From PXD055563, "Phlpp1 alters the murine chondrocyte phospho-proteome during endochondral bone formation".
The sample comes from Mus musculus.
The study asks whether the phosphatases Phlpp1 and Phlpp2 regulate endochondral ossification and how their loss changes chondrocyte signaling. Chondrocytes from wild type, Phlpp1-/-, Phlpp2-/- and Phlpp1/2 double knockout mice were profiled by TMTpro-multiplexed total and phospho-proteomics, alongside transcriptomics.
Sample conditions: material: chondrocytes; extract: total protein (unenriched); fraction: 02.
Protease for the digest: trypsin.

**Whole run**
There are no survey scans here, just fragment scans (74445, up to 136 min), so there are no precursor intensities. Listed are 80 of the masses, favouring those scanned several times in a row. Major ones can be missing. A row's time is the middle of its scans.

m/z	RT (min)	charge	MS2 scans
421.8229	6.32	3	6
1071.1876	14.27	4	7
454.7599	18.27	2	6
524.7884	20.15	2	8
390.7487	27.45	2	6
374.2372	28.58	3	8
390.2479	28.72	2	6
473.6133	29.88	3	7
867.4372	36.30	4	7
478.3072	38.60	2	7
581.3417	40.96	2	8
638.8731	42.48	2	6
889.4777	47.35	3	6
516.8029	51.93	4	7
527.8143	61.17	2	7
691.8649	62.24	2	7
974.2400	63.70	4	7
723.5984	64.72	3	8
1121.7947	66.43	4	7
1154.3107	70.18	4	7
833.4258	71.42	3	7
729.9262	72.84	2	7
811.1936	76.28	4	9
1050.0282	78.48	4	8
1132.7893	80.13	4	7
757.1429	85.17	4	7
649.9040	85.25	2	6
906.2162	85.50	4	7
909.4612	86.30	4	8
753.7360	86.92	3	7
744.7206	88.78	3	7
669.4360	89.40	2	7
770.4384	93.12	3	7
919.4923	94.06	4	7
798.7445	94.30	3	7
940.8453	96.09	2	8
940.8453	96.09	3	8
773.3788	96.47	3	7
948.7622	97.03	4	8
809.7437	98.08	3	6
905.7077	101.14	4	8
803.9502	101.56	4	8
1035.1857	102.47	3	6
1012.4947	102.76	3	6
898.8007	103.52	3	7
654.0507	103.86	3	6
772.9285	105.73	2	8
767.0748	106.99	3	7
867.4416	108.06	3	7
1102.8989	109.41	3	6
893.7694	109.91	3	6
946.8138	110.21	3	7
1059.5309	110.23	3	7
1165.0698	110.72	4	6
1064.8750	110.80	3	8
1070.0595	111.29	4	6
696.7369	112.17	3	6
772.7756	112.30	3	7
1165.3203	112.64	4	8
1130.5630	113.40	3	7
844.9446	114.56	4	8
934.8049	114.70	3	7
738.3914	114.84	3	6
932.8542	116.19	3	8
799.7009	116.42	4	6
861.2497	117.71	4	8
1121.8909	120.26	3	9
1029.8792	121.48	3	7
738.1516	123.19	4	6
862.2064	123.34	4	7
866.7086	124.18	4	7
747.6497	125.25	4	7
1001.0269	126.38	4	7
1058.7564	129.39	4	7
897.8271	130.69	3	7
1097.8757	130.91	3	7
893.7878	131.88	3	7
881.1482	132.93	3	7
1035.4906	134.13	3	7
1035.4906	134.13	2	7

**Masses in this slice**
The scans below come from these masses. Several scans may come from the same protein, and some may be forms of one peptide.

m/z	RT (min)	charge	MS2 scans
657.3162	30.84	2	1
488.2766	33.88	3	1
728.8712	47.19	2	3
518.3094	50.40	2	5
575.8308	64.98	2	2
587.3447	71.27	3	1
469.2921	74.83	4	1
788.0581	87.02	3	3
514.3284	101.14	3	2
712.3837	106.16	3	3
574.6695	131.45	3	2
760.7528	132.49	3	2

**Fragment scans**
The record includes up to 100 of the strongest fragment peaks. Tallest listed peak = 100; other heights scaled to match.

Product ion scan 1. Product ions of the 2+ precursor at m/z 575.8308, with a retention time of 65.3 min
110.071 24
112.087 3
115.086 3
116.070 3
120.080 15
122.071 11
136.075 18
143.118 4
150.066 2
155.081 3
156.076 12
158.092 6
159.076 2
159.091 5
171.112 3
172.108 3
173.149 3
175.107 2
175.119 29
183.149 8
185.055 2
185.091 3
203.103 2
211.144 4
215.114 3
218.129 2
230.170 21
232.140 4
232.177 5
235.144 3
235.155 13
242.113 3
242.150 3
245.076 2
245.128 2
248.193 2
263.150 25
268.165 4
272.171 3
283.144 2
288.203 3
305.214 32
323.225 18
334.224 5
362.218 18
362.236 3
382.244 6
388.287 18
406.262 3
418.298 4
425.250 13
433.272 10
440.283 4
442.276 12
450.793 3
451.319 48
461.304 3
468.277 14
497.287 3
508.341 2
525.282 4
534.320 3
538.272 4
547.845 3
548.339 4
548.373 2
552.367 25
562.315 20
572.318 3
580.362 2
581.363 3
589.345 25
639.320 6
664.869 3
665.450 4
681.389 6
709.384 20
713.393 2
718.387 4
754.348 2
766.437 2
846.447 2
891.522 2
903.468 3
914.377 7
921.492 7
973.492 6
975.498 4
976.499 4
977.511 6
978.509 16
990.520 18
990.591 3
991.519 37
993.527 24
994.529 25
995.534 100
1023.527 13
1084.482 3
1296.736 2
Sequences that fit:
#1 [TMTpro]-QEFPLGR, very likely, 95%
Protein: Matrilin-1 (Matn1, P51942)
Peak labels: {"112.087": "immonium R-NH3", "120.080": "immonium F", "158.092": "y1-NH3", "175.119": "y1", "215.114": "y2-NH3", "232.140": "y2", "305.214": "intact tag", "425.250": "y4-NH3", "433.272": "b1", "442.276": "y4", "534.320": "a2", "562.315": "b2", "572.318": "y5-NH3", "589.345": "y5", "681.389": "a3", "709.384": "b3", "718.387": "y6"}

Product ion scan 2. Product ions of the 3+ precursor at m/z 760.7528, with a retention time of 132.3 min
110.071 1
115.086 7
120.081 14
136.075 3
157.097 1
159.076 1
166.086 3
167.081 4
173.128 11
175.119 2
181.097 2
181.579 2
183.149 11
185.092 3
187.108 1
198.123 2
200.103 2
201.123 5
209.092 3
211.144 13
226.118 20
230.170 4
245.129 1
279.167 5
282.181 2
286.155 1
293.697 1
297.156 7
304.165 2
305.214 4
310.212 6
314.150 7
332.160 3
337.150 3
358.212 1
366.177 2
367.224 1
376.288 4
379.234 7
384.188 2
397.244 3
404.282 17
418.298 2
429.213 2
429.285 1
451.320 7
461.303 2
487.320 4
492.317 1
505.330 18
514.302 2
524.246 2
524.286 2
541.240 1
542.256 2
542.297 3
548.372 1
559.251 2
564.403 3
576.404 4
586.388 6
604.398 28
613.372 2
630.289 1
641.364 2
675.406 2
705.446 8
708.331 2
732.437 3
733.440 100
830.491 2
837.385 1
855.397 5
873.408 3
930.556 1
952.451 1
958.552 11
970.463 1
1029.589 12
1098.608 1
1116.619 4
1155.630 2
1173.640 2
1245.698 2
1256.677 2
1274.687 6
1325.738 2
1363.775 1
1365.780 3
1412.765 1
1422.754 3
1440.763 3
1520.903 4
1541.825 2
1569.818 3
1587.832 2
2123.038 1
Sequences that fit:
#1 [TMTpro]-VTVEPQASGTPSFPLVSLF, near certain, 99%
Protein: Mannosyl-oligosaccharide glucosidase (Mogs, Q80UM7)
Peak labels: {"120.081": "immonium F", "157.097": "int PS-CO", "159.076": "int AS", "166.086": "y1", "167.081": "int PS-H2O", "173.128": "int TV-CO", "183.149": "int PL-CO", "185.092": "int PS", "187.108": "int VS", "198.123": "int PQ-CO", "200.103": "int QA", "201.123": "int TV", "211.144": "int PL", "226.118": "int PQ", "245.129": "int FP", "279.167": "y2", "297.156": "int PQA", "305.214": "intact tag", "310.212": "int PLV", "314.150": "int PSF-H2O", "332.160": "int PSF", "358.212": "int FPL", "376.288": "a1", "384.188": "int PQAS", "397.244": "int PLVS", "404.282": "b1", "429.213": "int PSFP", "487.320": "b2-H2O", "505.330": "b2", "542.256": "int PQASGT", "542.297": "int PSFPL", "576.404": "a3", "586.388": "b3-H2O", "604.398": "b3", "641.364": "int PSFPLV", "675.406": "y6", "705.446": "a4", "733.440": "b4", "830.491": "b5", "930.556": "a6", "958.552": "b6", "1029.589": "b7", "1098.608": "b8-H2O", "1116.619": "b8", "1155.630": "b9-H2O", "1173.640": "b9", "1256.677": "b10-H2O", "1274.687": "b10", "1440.763": "b12-H2O", "1587.832": "b13-H2O"}

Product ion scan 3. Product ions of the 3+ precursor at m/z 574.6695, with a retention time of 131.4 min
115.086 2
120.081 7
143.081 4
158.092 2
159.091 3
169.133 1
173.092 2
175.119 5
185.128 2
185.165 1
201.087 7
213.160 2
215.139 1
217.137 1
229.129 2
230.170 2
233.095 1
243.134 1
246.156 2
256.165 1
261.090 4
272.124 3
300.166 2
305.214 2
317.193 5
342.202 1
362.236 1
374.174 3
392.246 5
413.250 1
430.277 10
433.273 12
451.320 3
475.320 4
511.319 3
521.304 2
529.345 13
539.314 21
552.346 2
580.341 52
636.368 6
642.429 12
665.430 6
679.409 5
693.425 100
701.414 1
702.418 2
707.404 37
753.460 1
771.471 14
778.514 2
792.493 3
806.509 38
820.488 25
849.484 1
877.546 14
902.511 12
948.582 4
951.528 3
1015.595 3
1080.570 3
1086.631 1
Sequences that fit:
#1 [TMTpro]-SFPALMELVLAAR, near certain, 99%
Protein: Conserved oligomeric Golgi complex subunit 2 (Cog2, Q921L5)
Peak labels: {"120.081": "immonium F", "158.092": "y1-NH3", "175.119": "y1", "229.129": "y2-NH3", "246.156": "y2", "256.165": "int LAA", "300.166": "y3-NH3", "305.214": "intact tag", "317.193": "y3", "342.202": "int ELV", "374.174": "int LME", "392.246": "b1", "413.250": "y4-NH3", "430.277": "y4", "511.319": "a2", "521.304": "b2-H2O", "529.345": "y5", "539.314": "b2", "636.368": "b3", "642.429": "y6", "679.409": "a4", "707.404": "b4", "753.460": "y7-H2O", "771.471": "y7", "792.493": "a5", "820.488": "b5", "902.511": "y8", "951.528": "b6", "1015.595": "y9", "1080.570": "b7", "1086.631": "y10"}

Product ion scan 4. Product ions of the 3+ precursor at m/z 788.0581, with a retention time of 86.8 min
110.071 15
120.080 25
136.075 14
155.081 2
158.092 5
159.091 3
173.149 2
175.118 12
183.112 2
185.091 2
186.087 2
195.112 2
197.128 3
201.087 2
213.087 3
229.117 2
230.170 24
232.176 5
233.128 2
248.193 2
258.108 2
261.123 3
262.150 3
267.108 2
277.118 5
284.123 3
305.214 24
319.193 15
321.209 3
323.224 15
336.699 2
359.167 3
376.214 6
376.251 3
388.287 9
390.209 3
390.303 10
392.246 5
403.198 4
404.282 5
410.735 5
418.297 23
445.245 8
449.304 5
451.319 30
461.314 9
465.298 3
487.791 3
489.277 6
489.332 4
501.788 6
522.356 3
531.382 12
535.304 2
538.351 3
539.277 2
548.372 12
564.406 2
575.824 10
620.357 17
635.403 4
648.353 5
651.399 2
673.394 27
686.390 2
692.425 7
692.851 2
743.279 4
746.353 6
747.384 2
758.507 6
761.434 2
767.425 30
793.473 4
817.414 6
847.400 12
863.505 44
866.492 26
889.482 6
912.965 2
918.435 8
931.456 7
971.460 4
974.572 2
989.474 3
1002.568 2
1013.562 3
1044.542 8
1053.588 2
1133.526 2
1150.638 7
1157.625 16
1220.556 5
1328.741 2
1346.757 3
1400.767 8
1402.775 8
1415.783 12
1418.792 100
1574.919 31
Sequences that fit:
#1 [TMTpro]-SVEFVFESGSAATGGNQASGR, near certain, 99%
Protein: Mannosyl-oligosaccharide glucosidase (Mogs, Q80UM7)
Peak labels: {"120.080": "immonium F", "158.092": "y1-NH3", "175.118": "y1", "305.214": "intact tag", "390.209": "y4", "392.246": "b1", "620.357": "b3", "746.353": "y8", "767.425": "b4", "847.400": "y9", "866.492": "b5", "918.435": "y10", "971.460": "y11-H2O", "989.474": "y11", "1013.562": "b6", "1133.526": "y13", "1220.556": "y14"}

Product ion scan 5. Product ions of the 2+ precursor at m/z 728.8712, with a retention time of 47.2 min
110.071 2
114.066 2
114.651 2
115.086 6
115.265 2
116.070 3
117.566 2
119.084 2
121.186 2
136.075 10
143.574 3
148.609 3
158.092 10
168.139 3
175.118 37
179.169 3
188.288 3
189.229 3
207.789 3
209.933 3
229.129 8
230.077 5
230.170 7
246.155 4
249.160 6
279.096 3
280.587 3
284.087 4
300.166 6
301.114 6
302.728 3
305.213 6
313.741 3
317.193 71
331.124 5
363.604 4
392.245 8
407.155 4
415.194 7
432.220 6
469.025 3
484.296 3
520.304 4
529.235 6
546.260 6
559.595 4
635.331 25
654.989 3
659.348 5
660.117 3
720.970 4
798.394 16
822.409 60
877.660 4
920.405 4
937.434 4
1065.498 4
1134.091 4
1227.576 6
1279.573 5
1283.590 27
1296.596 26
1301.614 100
Sequences that fit:
#1 [TMTpro]-SQDYINDAAR, near certain, 99%
Protein: Matrilin-1 (Matn1, P51942)
Peak labels: {"136.075": "immonium Y", "158.092": "y1-NH3", "175.118": "y1", "229.129": "y2-NH3", "230.077": "int ND", "246.155": "y2", "279.096": "int DY", "300.166": "y3-NH3", "301.114": "int NDA", "305.213": "intact tag", "317.193": "y3", "392.245": "b1", "407.155": "int QDY", "415.194": "y4-NH3", "432.220": "y4", "520.304": "b2", "529.235": "y5-NH3", "546.260": "y5", "635.331": "b3", "659.348": "y6", "798.394": "b4", "822.409": "y7", "920.405": "y8-NH3", "937.434": "y8", "1065.498": "y9"}

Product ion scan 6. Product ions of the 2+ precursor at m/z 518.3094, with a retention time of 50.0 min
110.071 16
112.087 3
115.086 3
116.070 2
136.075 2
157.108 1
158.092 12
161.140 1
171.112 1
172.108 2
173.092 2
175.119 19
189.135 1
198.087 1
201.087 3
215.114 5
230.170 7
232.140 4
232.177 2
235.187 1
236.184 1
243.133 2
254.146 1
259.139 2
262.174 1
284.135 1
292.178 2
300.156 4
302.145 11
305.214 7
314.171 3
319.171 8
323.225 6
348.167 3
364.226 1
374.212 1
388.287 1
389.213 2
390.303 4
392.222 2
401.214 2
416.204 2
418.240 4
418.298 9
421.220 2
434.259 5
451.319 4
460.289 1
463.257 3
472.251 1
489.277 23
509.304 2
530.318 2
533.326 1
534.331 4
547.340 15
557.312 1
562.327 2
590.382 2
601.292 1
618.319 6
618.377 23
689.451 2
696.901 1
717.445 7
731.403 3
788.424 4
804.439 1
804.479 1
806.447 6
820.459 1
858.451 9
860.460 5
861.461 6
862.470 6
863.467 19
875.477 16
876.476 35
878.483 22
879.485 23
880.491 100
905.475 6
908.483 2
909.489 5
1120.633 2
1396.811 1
Sequences that fit:
#1 [TMTpro]-LEAVSGR, near certain, 99%
Protein: Matrilin-1 (Matn1, P51942)
Peak labels: {"112.087": "immonium R-NH3", "157.108": "y1-H2O", "158.092": "y1-NH3", "175.119": "y1", "215.114": "y2-NH3", "232.140": "y2", "300.156": "int EAV", "302.145": "y3-NH3", "305.214": "intact tag", "319.171": "y3", "390.303": "a1", "401.214": "y4-NH3", "418.240": "y4", "418.298": "b1", "472.251": "y5-NH3", "489.277": "y5", "509.304": "prec-H2O^2", "547.340": "b2", "590.382": "a3", "601.292": "y6-NH3", "618.319": "y6", "618.377": "b3", "689.451": "a4", "717.445": "b4", "804.479": "b5"}

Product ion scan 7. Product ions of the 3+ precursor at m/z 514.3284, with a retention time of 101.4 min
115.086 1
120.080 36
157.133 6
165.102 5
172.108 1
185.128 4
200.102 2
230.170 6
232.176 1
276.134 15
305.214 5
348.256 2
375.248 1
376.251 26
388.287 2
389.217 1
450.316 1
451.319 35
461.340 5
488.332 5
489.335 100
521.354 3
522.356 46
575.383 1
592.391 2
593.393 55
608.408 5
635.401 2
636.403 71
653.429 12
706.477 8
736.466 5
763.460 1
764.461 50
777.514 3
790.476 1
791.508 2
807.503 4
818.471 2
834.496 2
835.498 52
Sequences that fit:
#1 [TMTpro]-AIFQAIAAK[TMTpro], near certain, 99%
Protein: 6-phosphogluconate dehydrogenase, decarboxylating (Pgd, Q9DCD0)
Peak labels: {"120.080": "immonium F", "157.133": "int AI-CO", "172.108": "int QA-CO", "185.128": "int AI", "200.102": "int QA", "276.134": "int FQ", "305.214": "intact tag", "348.256": "a1", "376.251": "b1", "389.217": "int IFQ", "451.319": "y1", "461.340": "a2", "489.335": "b2", "522.356": "y2", "575.383": "y3-H2O", "593.393": "y3", "608.408": "a3", "636.403": "b3", "706.477": "y4", "736.466": "a4", "764.461": "b4", "777.514": "y5", "807.503": "a5", "818.471": "b5-NH3", "835.498": "b5"}

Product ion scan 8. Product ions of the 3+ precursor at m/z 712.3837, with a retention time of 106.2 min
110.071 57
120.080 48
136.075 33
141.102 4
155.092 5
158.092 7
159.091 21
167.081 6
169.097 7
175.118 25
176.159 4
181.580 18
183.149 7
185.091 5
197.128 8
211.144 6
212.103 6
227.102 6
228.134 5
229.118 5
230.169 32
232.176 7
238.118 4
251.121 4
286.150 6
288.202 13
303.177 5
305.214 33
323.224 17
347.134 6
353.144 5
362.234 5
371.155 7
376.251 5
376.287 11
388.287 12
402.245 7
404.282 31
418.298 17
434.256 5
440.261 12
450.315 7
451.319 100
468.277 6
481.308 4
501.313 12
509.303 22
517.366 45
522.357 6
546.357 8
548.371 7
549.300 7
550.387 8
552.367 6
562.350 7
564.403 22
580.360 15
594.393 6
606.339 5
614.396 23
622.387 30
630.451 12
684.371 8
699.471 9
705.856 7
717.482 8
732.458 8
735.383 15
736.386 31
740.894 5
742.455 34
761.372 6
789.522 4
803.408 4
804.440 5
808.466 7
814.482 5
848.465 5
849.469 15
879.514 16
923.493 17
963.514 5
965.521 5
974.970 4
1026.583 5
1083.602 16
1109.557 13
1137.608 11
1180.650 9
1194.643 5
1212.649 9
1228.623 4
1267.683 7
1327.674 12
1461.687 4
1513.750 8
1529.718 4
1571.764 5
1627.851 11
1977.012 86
Sequences that fit:
#1 [TMTpro]-GFLWDEGFHQLVVQR, near certain, 99%
Protein: Mannosyl-oligosaccharide glucosidase (Mogs, Q80UM7)
Peak labels: {"110.071": "immonium H", "120.080": "immonium F", "158.092": "y1-NH3", "159.091": "immonium W", "175.118": "y1", "286.150": "y2-NH3", "303.177": "y2", "305.214": "intact tag", "362.234": "b1", "402.245": "y3", "440.261": "y7^2", "481.308": "a2", "501.313": "y4", "509.303": "b2", "594.393": "a3", "614.396": "y5", "622.387": "b3", "742.455": "y6", "761.372": "b10^2", "808.466": "b4", "879.514": "y7", "923.493": "b5", "1026.583": "y8", "1083.602": "y9", "1109.557": "b7", "1194.643": "y10-H2O", "1212.649": "y10", "1327.674": "y11", "1513.750": "y12"}

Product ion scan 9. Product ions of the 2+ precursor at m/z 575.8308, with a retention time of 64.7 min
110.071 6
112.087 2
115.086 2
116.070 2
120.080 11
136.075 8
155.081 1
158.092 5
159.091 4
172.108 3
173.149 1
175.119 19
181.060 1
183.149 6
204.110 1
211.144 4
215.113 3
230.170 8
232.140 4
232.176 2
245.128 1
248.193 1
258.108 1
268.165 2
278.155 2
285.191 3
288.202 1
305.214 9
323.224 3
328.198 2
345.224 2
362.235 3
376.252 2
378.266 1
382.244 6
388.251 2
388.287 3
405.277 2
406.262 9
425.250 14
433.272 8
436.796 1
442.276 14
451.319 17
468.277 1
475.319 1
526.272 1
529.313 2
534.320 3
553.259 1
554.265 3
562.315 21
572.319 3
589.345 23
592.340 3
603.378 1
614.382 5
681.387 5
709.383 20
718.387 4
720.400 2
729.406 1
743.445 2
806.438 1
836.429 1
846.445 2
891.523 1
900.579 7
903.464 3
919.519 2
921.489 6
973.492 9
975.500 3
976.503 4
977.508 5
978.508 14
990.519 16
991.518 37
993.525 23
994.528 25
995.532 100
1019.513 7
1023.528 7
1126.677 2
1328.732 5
Same precursor as scan 1. The peaks in common include that scan's b1, b2, b3, y1, y2, y4, y5 and y6.
Sequences that fit:
#1 [TMTpro]-QEFPLGR, near certain, 99%
Protein: Matrilin-1 (Matn1, P51942)
Peak labels: {"112.087": "immonium R-NH3", "120.080": "immonium F", "158.092": "y1-NH3", "175.119": "y1", "215.113": "y2-NH3", "232.140": "y2", "268.165": "int PLG", "305.214": "intact tag", "328.198": "y3-NH3", "345.224": "y3", "405.277": "a1", "425.250": "y4-NH3", "433.272": "b1", "442.276": "y4", "534.320": "a2", "562.315": "b2", "572.319": "y5-NH3", "589.345": "y5", "681.387": "a3", "709.383": "b3", "718.387": "y6", "806.438": "b4", "891.523": "a5", "919.519": "b5"}

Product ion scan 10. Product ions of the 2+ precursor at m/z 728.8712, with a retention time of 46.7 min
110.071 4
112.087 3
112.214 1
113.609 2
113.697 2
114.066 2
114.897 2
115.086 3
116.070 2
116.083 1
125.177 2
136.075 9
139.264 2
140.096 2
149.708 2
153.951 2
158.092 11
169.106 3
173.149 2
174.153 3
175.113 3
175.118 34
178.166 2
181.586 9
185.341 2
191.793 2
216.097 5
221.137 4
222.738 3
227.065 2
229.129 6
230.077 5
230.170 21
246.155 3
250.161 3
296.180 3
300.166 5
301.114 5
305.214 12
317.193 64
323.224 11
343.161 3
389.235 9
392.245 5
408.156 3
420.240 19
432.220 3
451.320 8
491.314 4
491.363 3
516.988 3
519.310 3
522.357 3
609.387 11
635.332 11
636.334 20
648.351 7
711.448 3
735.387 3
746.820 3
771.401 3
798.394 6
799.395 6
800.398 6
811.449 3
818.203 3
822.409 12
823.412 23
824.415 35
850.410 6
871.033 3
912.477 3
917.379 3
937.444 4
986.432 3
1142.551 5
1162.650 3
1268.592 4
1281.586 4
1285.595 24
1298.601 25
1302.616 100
The same precursor as scan 5. Recurring here: that scan's b3, b4, y1, y2, y3, y4, y7 and y8.
Sequences that fit:
#1 [TMTpro]-SQDYINDAAR, near certain, 99%
Protein: Matrilin-1 (Matn1, P51942)
Peak labels: {"112.087": "immonium R-NH3", "136.075": "immonium Y", "158.092": "y1-NH3", "175.118": "y1", "229.129": "y2-NH3", "246.155": "y2", "300.166": "y3-NH3", "301.114": "int NDA", "305.214": "intact tag", "317.193": "y3", "343.161": "int IND", "392.245": "b1", "432.220": "y4", "635.332": "b3", "798.394": "b4", "799.395": "b4 iso1", "800.398": "b4 iso2", "822.409": "y7", "937.444": "y8"}

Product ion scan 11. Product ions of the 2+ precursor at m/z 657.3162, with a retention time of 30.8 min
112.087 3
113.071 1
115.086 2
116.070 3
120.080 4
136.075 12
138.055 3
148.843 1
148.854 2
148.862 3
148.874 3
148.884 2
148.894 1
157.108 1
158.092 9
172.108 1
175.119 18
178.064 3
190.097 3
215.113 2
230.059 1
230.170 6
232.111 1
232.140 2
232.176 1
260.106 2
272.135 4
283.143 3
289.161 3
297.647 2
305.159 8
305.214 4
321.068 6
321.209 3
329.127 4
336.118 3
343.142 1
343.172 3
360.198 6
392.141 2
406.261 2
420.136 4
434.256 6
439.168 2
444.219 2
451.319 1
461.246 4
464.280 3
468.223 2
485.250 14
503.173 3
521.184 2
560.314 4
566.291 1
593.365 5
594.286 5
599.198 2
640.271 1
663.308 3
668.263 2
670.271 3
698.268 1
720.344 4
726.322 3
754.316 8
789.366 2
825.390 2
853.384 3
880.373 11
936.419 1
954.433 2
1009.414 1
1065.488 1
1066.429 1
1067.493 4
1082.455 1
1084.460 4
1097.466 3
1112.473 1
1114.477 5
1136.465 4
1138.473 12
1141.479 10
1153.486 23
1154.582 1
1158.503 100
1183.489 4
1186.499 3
Sequences that fit:
#1 [TMTpro]-EC[Carbamidomethyl]C[Carbamidomethyl]VTAGGR, near certain, 99%
Protein: U3 small nucleolar RNA-interacting protein 2 (Rrp9, Q91WM3)
Peak labels: {"112.087": "immonium R-NH3", "157.108": "y1-H2O", "158.092": "y1-NH3", "175.119": "y1", "215.113": "y2-NH3", "232.140": "y2", "272.135": "y3-NH3", "289.161": "y3", "305.214": "intact tag", "343.172": "y4-NH3", "360.198": "y4", "406.261": "a1", "420.136": "int C[Carbamidomethyl]C[Carbamidomethyl]V", "434.256": "b1", "444.219": "y5-NH3", "461.246": "y5", "521.184": "int C[Carbamidomethyl]C[Carbamidomethyl]VT", "560.314": "y6", "566.291": "a2", "594.286": "b2", "720.344": "y7", "726.322": "a3", "754.316": "b3", "825.390": "a4", "853.384": "b4", "880.373": "y8", "936.419": "b5-H2O", "954.433": "b5"}

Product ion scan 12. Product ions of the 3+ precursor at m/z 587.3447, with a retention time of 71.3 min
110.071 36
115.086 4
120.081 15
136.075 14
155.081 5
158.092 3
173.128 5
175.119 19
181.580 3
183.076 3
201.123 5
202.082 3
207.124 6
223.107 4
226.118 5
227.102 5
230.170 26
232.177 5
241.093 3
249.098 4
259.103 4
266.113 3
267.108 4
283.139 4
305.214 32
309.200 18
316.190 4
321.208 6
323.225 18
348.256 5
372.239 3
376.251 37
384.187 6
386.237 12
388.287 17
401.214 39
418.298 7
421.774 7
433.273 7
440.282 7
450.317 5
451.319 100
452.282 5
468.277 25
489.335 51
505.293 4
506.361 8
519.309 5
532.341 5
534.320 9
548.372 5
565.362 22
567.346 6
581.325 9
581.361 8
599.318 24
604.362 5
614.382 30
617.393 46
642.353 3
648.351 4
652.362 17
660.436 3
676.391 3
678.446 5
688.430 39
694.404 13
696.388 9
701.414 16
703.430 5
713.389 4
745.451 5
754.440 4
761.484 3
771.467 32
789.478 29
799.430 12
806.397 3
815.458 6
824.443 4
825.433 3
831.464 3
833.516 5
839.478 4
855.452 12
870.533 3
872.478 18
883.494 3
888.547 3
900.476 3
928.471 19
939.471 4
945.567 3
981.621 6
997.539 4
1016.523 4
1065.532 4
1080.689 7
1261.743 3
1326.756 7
Sequences that fit:
#1 [TMTpro]-ALQATVGNSYK[TMTpro], near certain, 99%
Protein: Lysosome-associated membrane glycoprotein 1 (Lamp1, P11438)
Peak labels: {"136.075": "immonium Y", "241.093": "int GNS-H2O", "259.103": "int GNS", "305.214": "intact tag", "348.256": "a1", "376.251": "b1", "451.319": "y1", "489.335": "b2", "614.382": "y2", "617.393": "b3", "660.436": "a4", "688.430": "b4", "701.414": "y3", "761.484": "a5", "771.467": "b5-H2O", "789.478": "b5", "815.458": "y4", "855.452": "y5-NH3", "870.533": "b6-H2O", "872.478": "y5", "888.547": "b6", "945.567": "b7"}

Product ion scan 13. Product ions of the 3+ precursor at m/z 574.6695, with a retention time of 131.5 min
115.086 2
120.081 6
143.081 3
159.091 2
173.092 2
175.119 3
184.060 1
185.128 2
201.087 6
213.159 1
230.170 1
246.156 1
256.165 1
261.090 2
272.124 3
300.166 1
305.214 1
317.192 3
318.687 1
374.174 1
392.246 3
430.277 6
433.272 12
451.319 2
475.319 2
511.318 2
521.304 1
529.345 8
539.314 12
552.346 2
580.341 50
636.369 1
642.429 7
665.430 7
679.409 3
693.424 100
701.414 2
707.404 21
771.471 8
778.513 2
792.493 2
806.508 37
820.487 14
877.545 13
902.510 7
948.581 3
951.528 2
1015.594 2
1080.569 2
The same precursor as scan 3 and at about the same time. Recurring here: scan 3's y2, y3, y4, y5, y6, y7, y8 and y9.
Sequences that fit:
#1 [TMTpro]-SFPALMELVLAAR, near certain, 99%
Protein: Conserved oligomeric Golgi complex subunit 2 (Cog2, Q921L5)
Peak labels: {"120.081": "immonium F", "175.119": "y1", "246.156": "y2", "256.165": "int LAA", "300.166": "y3-NH3", "305.214": "intact tag", "317.192": "y3", "374.174": "int LME", "392.246": "b1", "430.277": "y4", "511.318": "a2", "521.304": "b2-H2O", "529.345": "y5", "539.314": "b2", "636.369": "b3", "642.429": "y6", "679.409": "a4", "707.404": "b4", "771.471": "y7", "792.493": "a5", "820.487": "b5", "902.510": "y8", "951.528": "b6", "1015.594": "y9", "1080.569": "b7"}

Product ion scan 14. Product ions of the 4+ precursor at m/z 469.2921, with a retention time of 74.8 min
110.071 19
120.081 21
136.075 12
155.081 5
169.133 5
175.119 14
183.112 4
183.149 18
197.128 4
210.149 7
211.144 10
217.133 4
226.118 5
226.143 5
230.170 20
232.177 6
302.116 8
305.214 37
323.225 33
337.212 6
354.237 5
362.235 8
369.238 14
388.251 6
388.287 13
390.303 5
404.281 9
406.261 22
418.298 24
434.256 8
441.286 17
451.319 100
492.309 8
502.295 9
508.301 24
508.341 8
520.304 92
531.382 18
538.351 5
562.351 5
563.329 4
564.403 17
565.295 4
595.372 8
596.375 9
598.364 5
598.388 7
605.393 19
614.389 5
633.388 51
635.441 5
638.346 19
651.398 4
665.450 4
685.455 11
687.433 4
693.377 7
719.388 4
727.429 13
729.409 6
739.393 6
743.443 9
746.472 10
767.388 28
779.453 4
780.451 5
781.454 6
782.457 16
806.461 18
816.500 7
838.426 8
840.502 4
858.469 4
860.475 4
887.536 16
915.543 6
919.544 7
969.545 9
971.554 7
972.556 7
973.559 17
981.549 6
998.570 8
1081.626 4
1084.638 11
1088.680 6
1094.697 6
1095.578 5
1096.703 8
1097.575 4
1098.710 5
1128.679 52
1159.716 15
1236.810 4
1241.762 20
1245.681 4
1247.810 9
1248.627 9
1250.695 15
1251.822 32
Sequences that fit: no reliable match

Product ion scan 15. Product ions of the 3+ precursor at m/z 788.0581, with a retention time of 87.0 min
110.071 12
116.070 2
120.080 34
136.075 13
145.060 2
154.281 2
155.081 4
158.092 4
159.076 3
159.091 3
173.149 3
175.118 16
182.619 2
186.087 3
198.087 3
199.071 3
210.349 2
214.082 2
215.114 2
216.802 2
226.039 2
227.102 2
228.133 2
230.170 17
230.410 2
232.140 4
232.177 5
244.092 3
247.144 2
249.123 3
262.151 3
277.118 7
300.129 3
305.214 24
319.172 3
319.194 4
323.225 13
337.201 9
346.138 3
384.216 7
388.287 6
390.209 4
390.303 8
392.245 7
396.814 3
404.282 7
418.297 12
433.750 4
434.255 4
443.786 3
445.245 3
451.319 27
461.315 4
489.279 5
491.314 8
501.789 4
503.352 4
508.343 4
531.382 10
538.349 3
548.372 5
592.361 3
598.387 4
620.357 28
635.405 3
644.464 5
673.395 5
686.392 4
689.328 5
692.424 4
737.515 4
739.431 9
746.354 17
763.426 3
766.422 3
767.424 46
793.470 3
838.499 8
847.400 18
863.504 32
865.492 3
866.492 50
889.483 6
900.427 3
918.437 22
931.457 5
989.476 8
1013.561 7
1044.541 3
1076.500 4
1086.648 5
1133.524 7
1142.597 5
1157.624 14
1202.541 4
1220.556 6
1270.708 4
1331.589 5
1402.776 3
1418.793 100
The same precursor as scan 4 and at about the same time. Shared peaks include that scan's y1, y4, y8, y9, y10, y11, y13 and y14.
Sequences that fit:
#1 [TMTpro]-SVEFVFESGSAATGGNQASGR, near certain, 99%
Protein: Mannosyl-oligosaccharide glucosidase (Mogs, Q80UM7)
Peak labels: {"120.080": "immonium F", "158.092": "y1-NH3", "175.118": "y1", "215.114": "y2-NH3", "232.140": "y2", "300.129": "int GNQ", "305.214": "intact tag", "319.172": "y3", "390.209": "y4", "392.245": "b1", "491.314": "b2", "592.361": "a3", "620.357": "b3", "689.328": "y7", "739.431": "a4", "746.354": "y8", "767.424": "b4", "838.499": "a5", "847.400": "y9", "866.492": "b5", "900.427": "y10-H2O", "918.437": "y10", "989.476": "y11", "1013.561": "b6", "1076.500": "y12", "1133.524": "y13", "1142.597": "b7", "1202.541": "y14-H2O", "1220.556": "y14", "1331.589": "y15-H2O"}

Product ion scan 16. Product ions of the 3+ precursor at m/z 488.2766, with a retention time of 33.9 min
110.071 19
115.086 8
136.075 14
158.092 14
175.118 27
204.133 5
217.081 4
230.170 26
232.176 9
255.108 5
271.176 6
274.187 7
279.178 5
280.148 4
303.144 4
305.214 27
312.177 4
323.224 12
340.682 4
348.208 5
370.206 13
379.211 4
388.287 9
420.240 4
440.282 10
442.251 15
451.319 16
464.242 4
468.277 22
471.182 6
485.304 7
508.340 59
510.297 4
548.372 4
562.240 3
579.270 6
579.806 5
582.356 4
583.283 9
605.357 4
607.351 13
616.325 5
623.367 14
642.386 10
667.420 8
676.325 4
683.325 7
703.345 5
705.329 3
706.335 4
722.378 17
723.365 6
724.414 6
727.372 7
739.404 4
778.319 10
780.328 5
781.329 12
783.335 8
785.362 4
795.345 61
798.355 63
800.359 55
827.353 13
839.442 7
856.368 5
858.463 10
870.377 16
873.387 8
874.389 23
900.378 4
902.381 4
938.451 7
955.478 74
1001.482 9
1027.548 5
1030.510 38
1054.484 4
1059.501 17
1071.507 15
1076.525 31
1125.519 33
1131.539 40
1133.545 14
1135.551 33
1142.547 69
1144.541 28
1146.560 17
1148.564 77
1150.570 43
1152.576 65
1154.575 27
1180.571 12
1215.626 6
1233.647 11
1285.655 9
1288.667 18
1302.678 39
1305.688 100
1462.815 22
Sequences that fit:
#1 [TMTpro]-YRDTDGK[TMTpro], near certain, 99%
Protein: 6-phosphogluconate dehydrogenase, decarboxylating (Pgd, Q9DCD0)
Peak labels: {"136.075": "immonium Y", "305.214": "intact tag", "370.206": "b3^2", "440.282": "a1", "451.319": "y1", "468.277": "b1", "508.340": "y2", "605.357": "y3-H2O", "607.351": "b2-NH3", "623.367": "y3", "722.378": "b3-NH3", "724.414": "y4", "739.404": "b3", "839.442": "y5", "938.451": "b5-NH3", "955.478": "b5", "1462.815": "prec"}

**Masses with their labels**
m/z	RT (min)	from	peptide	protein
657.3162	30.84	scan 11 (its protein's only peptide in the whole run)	[TMTpro]-EC[Carbamidomethyl]C[Carbamidomethyl]VTAGGR	Rrp9 (rests on one peptide)
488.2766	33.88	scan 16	[TMTpro]-YRDTDGK[TMTpro]	Pgd
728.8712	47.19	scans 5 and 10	[TMTpro]-SQDYINDAAR	Matn1
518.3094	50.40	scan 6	[TMTpro]-LEAVSGR	Matn1
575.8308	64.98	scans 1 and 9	[TMTpro]-QEFPLGR	Matn1
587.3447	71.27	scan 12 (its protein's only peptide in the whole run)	[TMTpro]-ALQATVGNSYK[TMTpro]	Lamp1 (rests on one peptide)
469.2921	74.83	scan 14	unknown	-
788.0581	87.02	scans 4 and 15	[TMTpro]-SVEFVFESGSAATGGNQASGR	Mogs
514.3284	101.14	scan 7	[TMTpro]-AIFQAIAAK[TMTpro]	Pgd
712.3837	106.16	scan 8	[TMTpro]-GFLWDEGFHQLVVQR	Mogs
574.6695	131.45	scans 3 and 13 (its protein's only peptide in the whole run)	[TMTpro]-SFPALMELVLAAR	Cog2 (rests on one peptide)
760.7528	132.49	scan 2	[TMTpro]-VTVEPQASGTPSFPLVSLF	Mogs

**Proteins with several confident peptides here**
- Scans 1, 5, 6, 9 and 10: 3 peptides of Matrilin-1 (Matn1, P51942). These scans cover residues 329-335, 392-401 and 485-491 of its 500 residues.
- Scans 2, 4, 8 and 15: 3 peptides of Mannosyl-oligosaccharide glucosidase (Mogs, Q80UM7). These scans cover residues 187-205, 328-348 and 444-458 of its 834 residues.
- Scans 7 and 16: 2 peptides of 6-phosphogluconate dehydrogenase, decarboxylating (Pgd, Q9DCD0). These scans cover residues 155-163 and 242-248 of its 483 residues.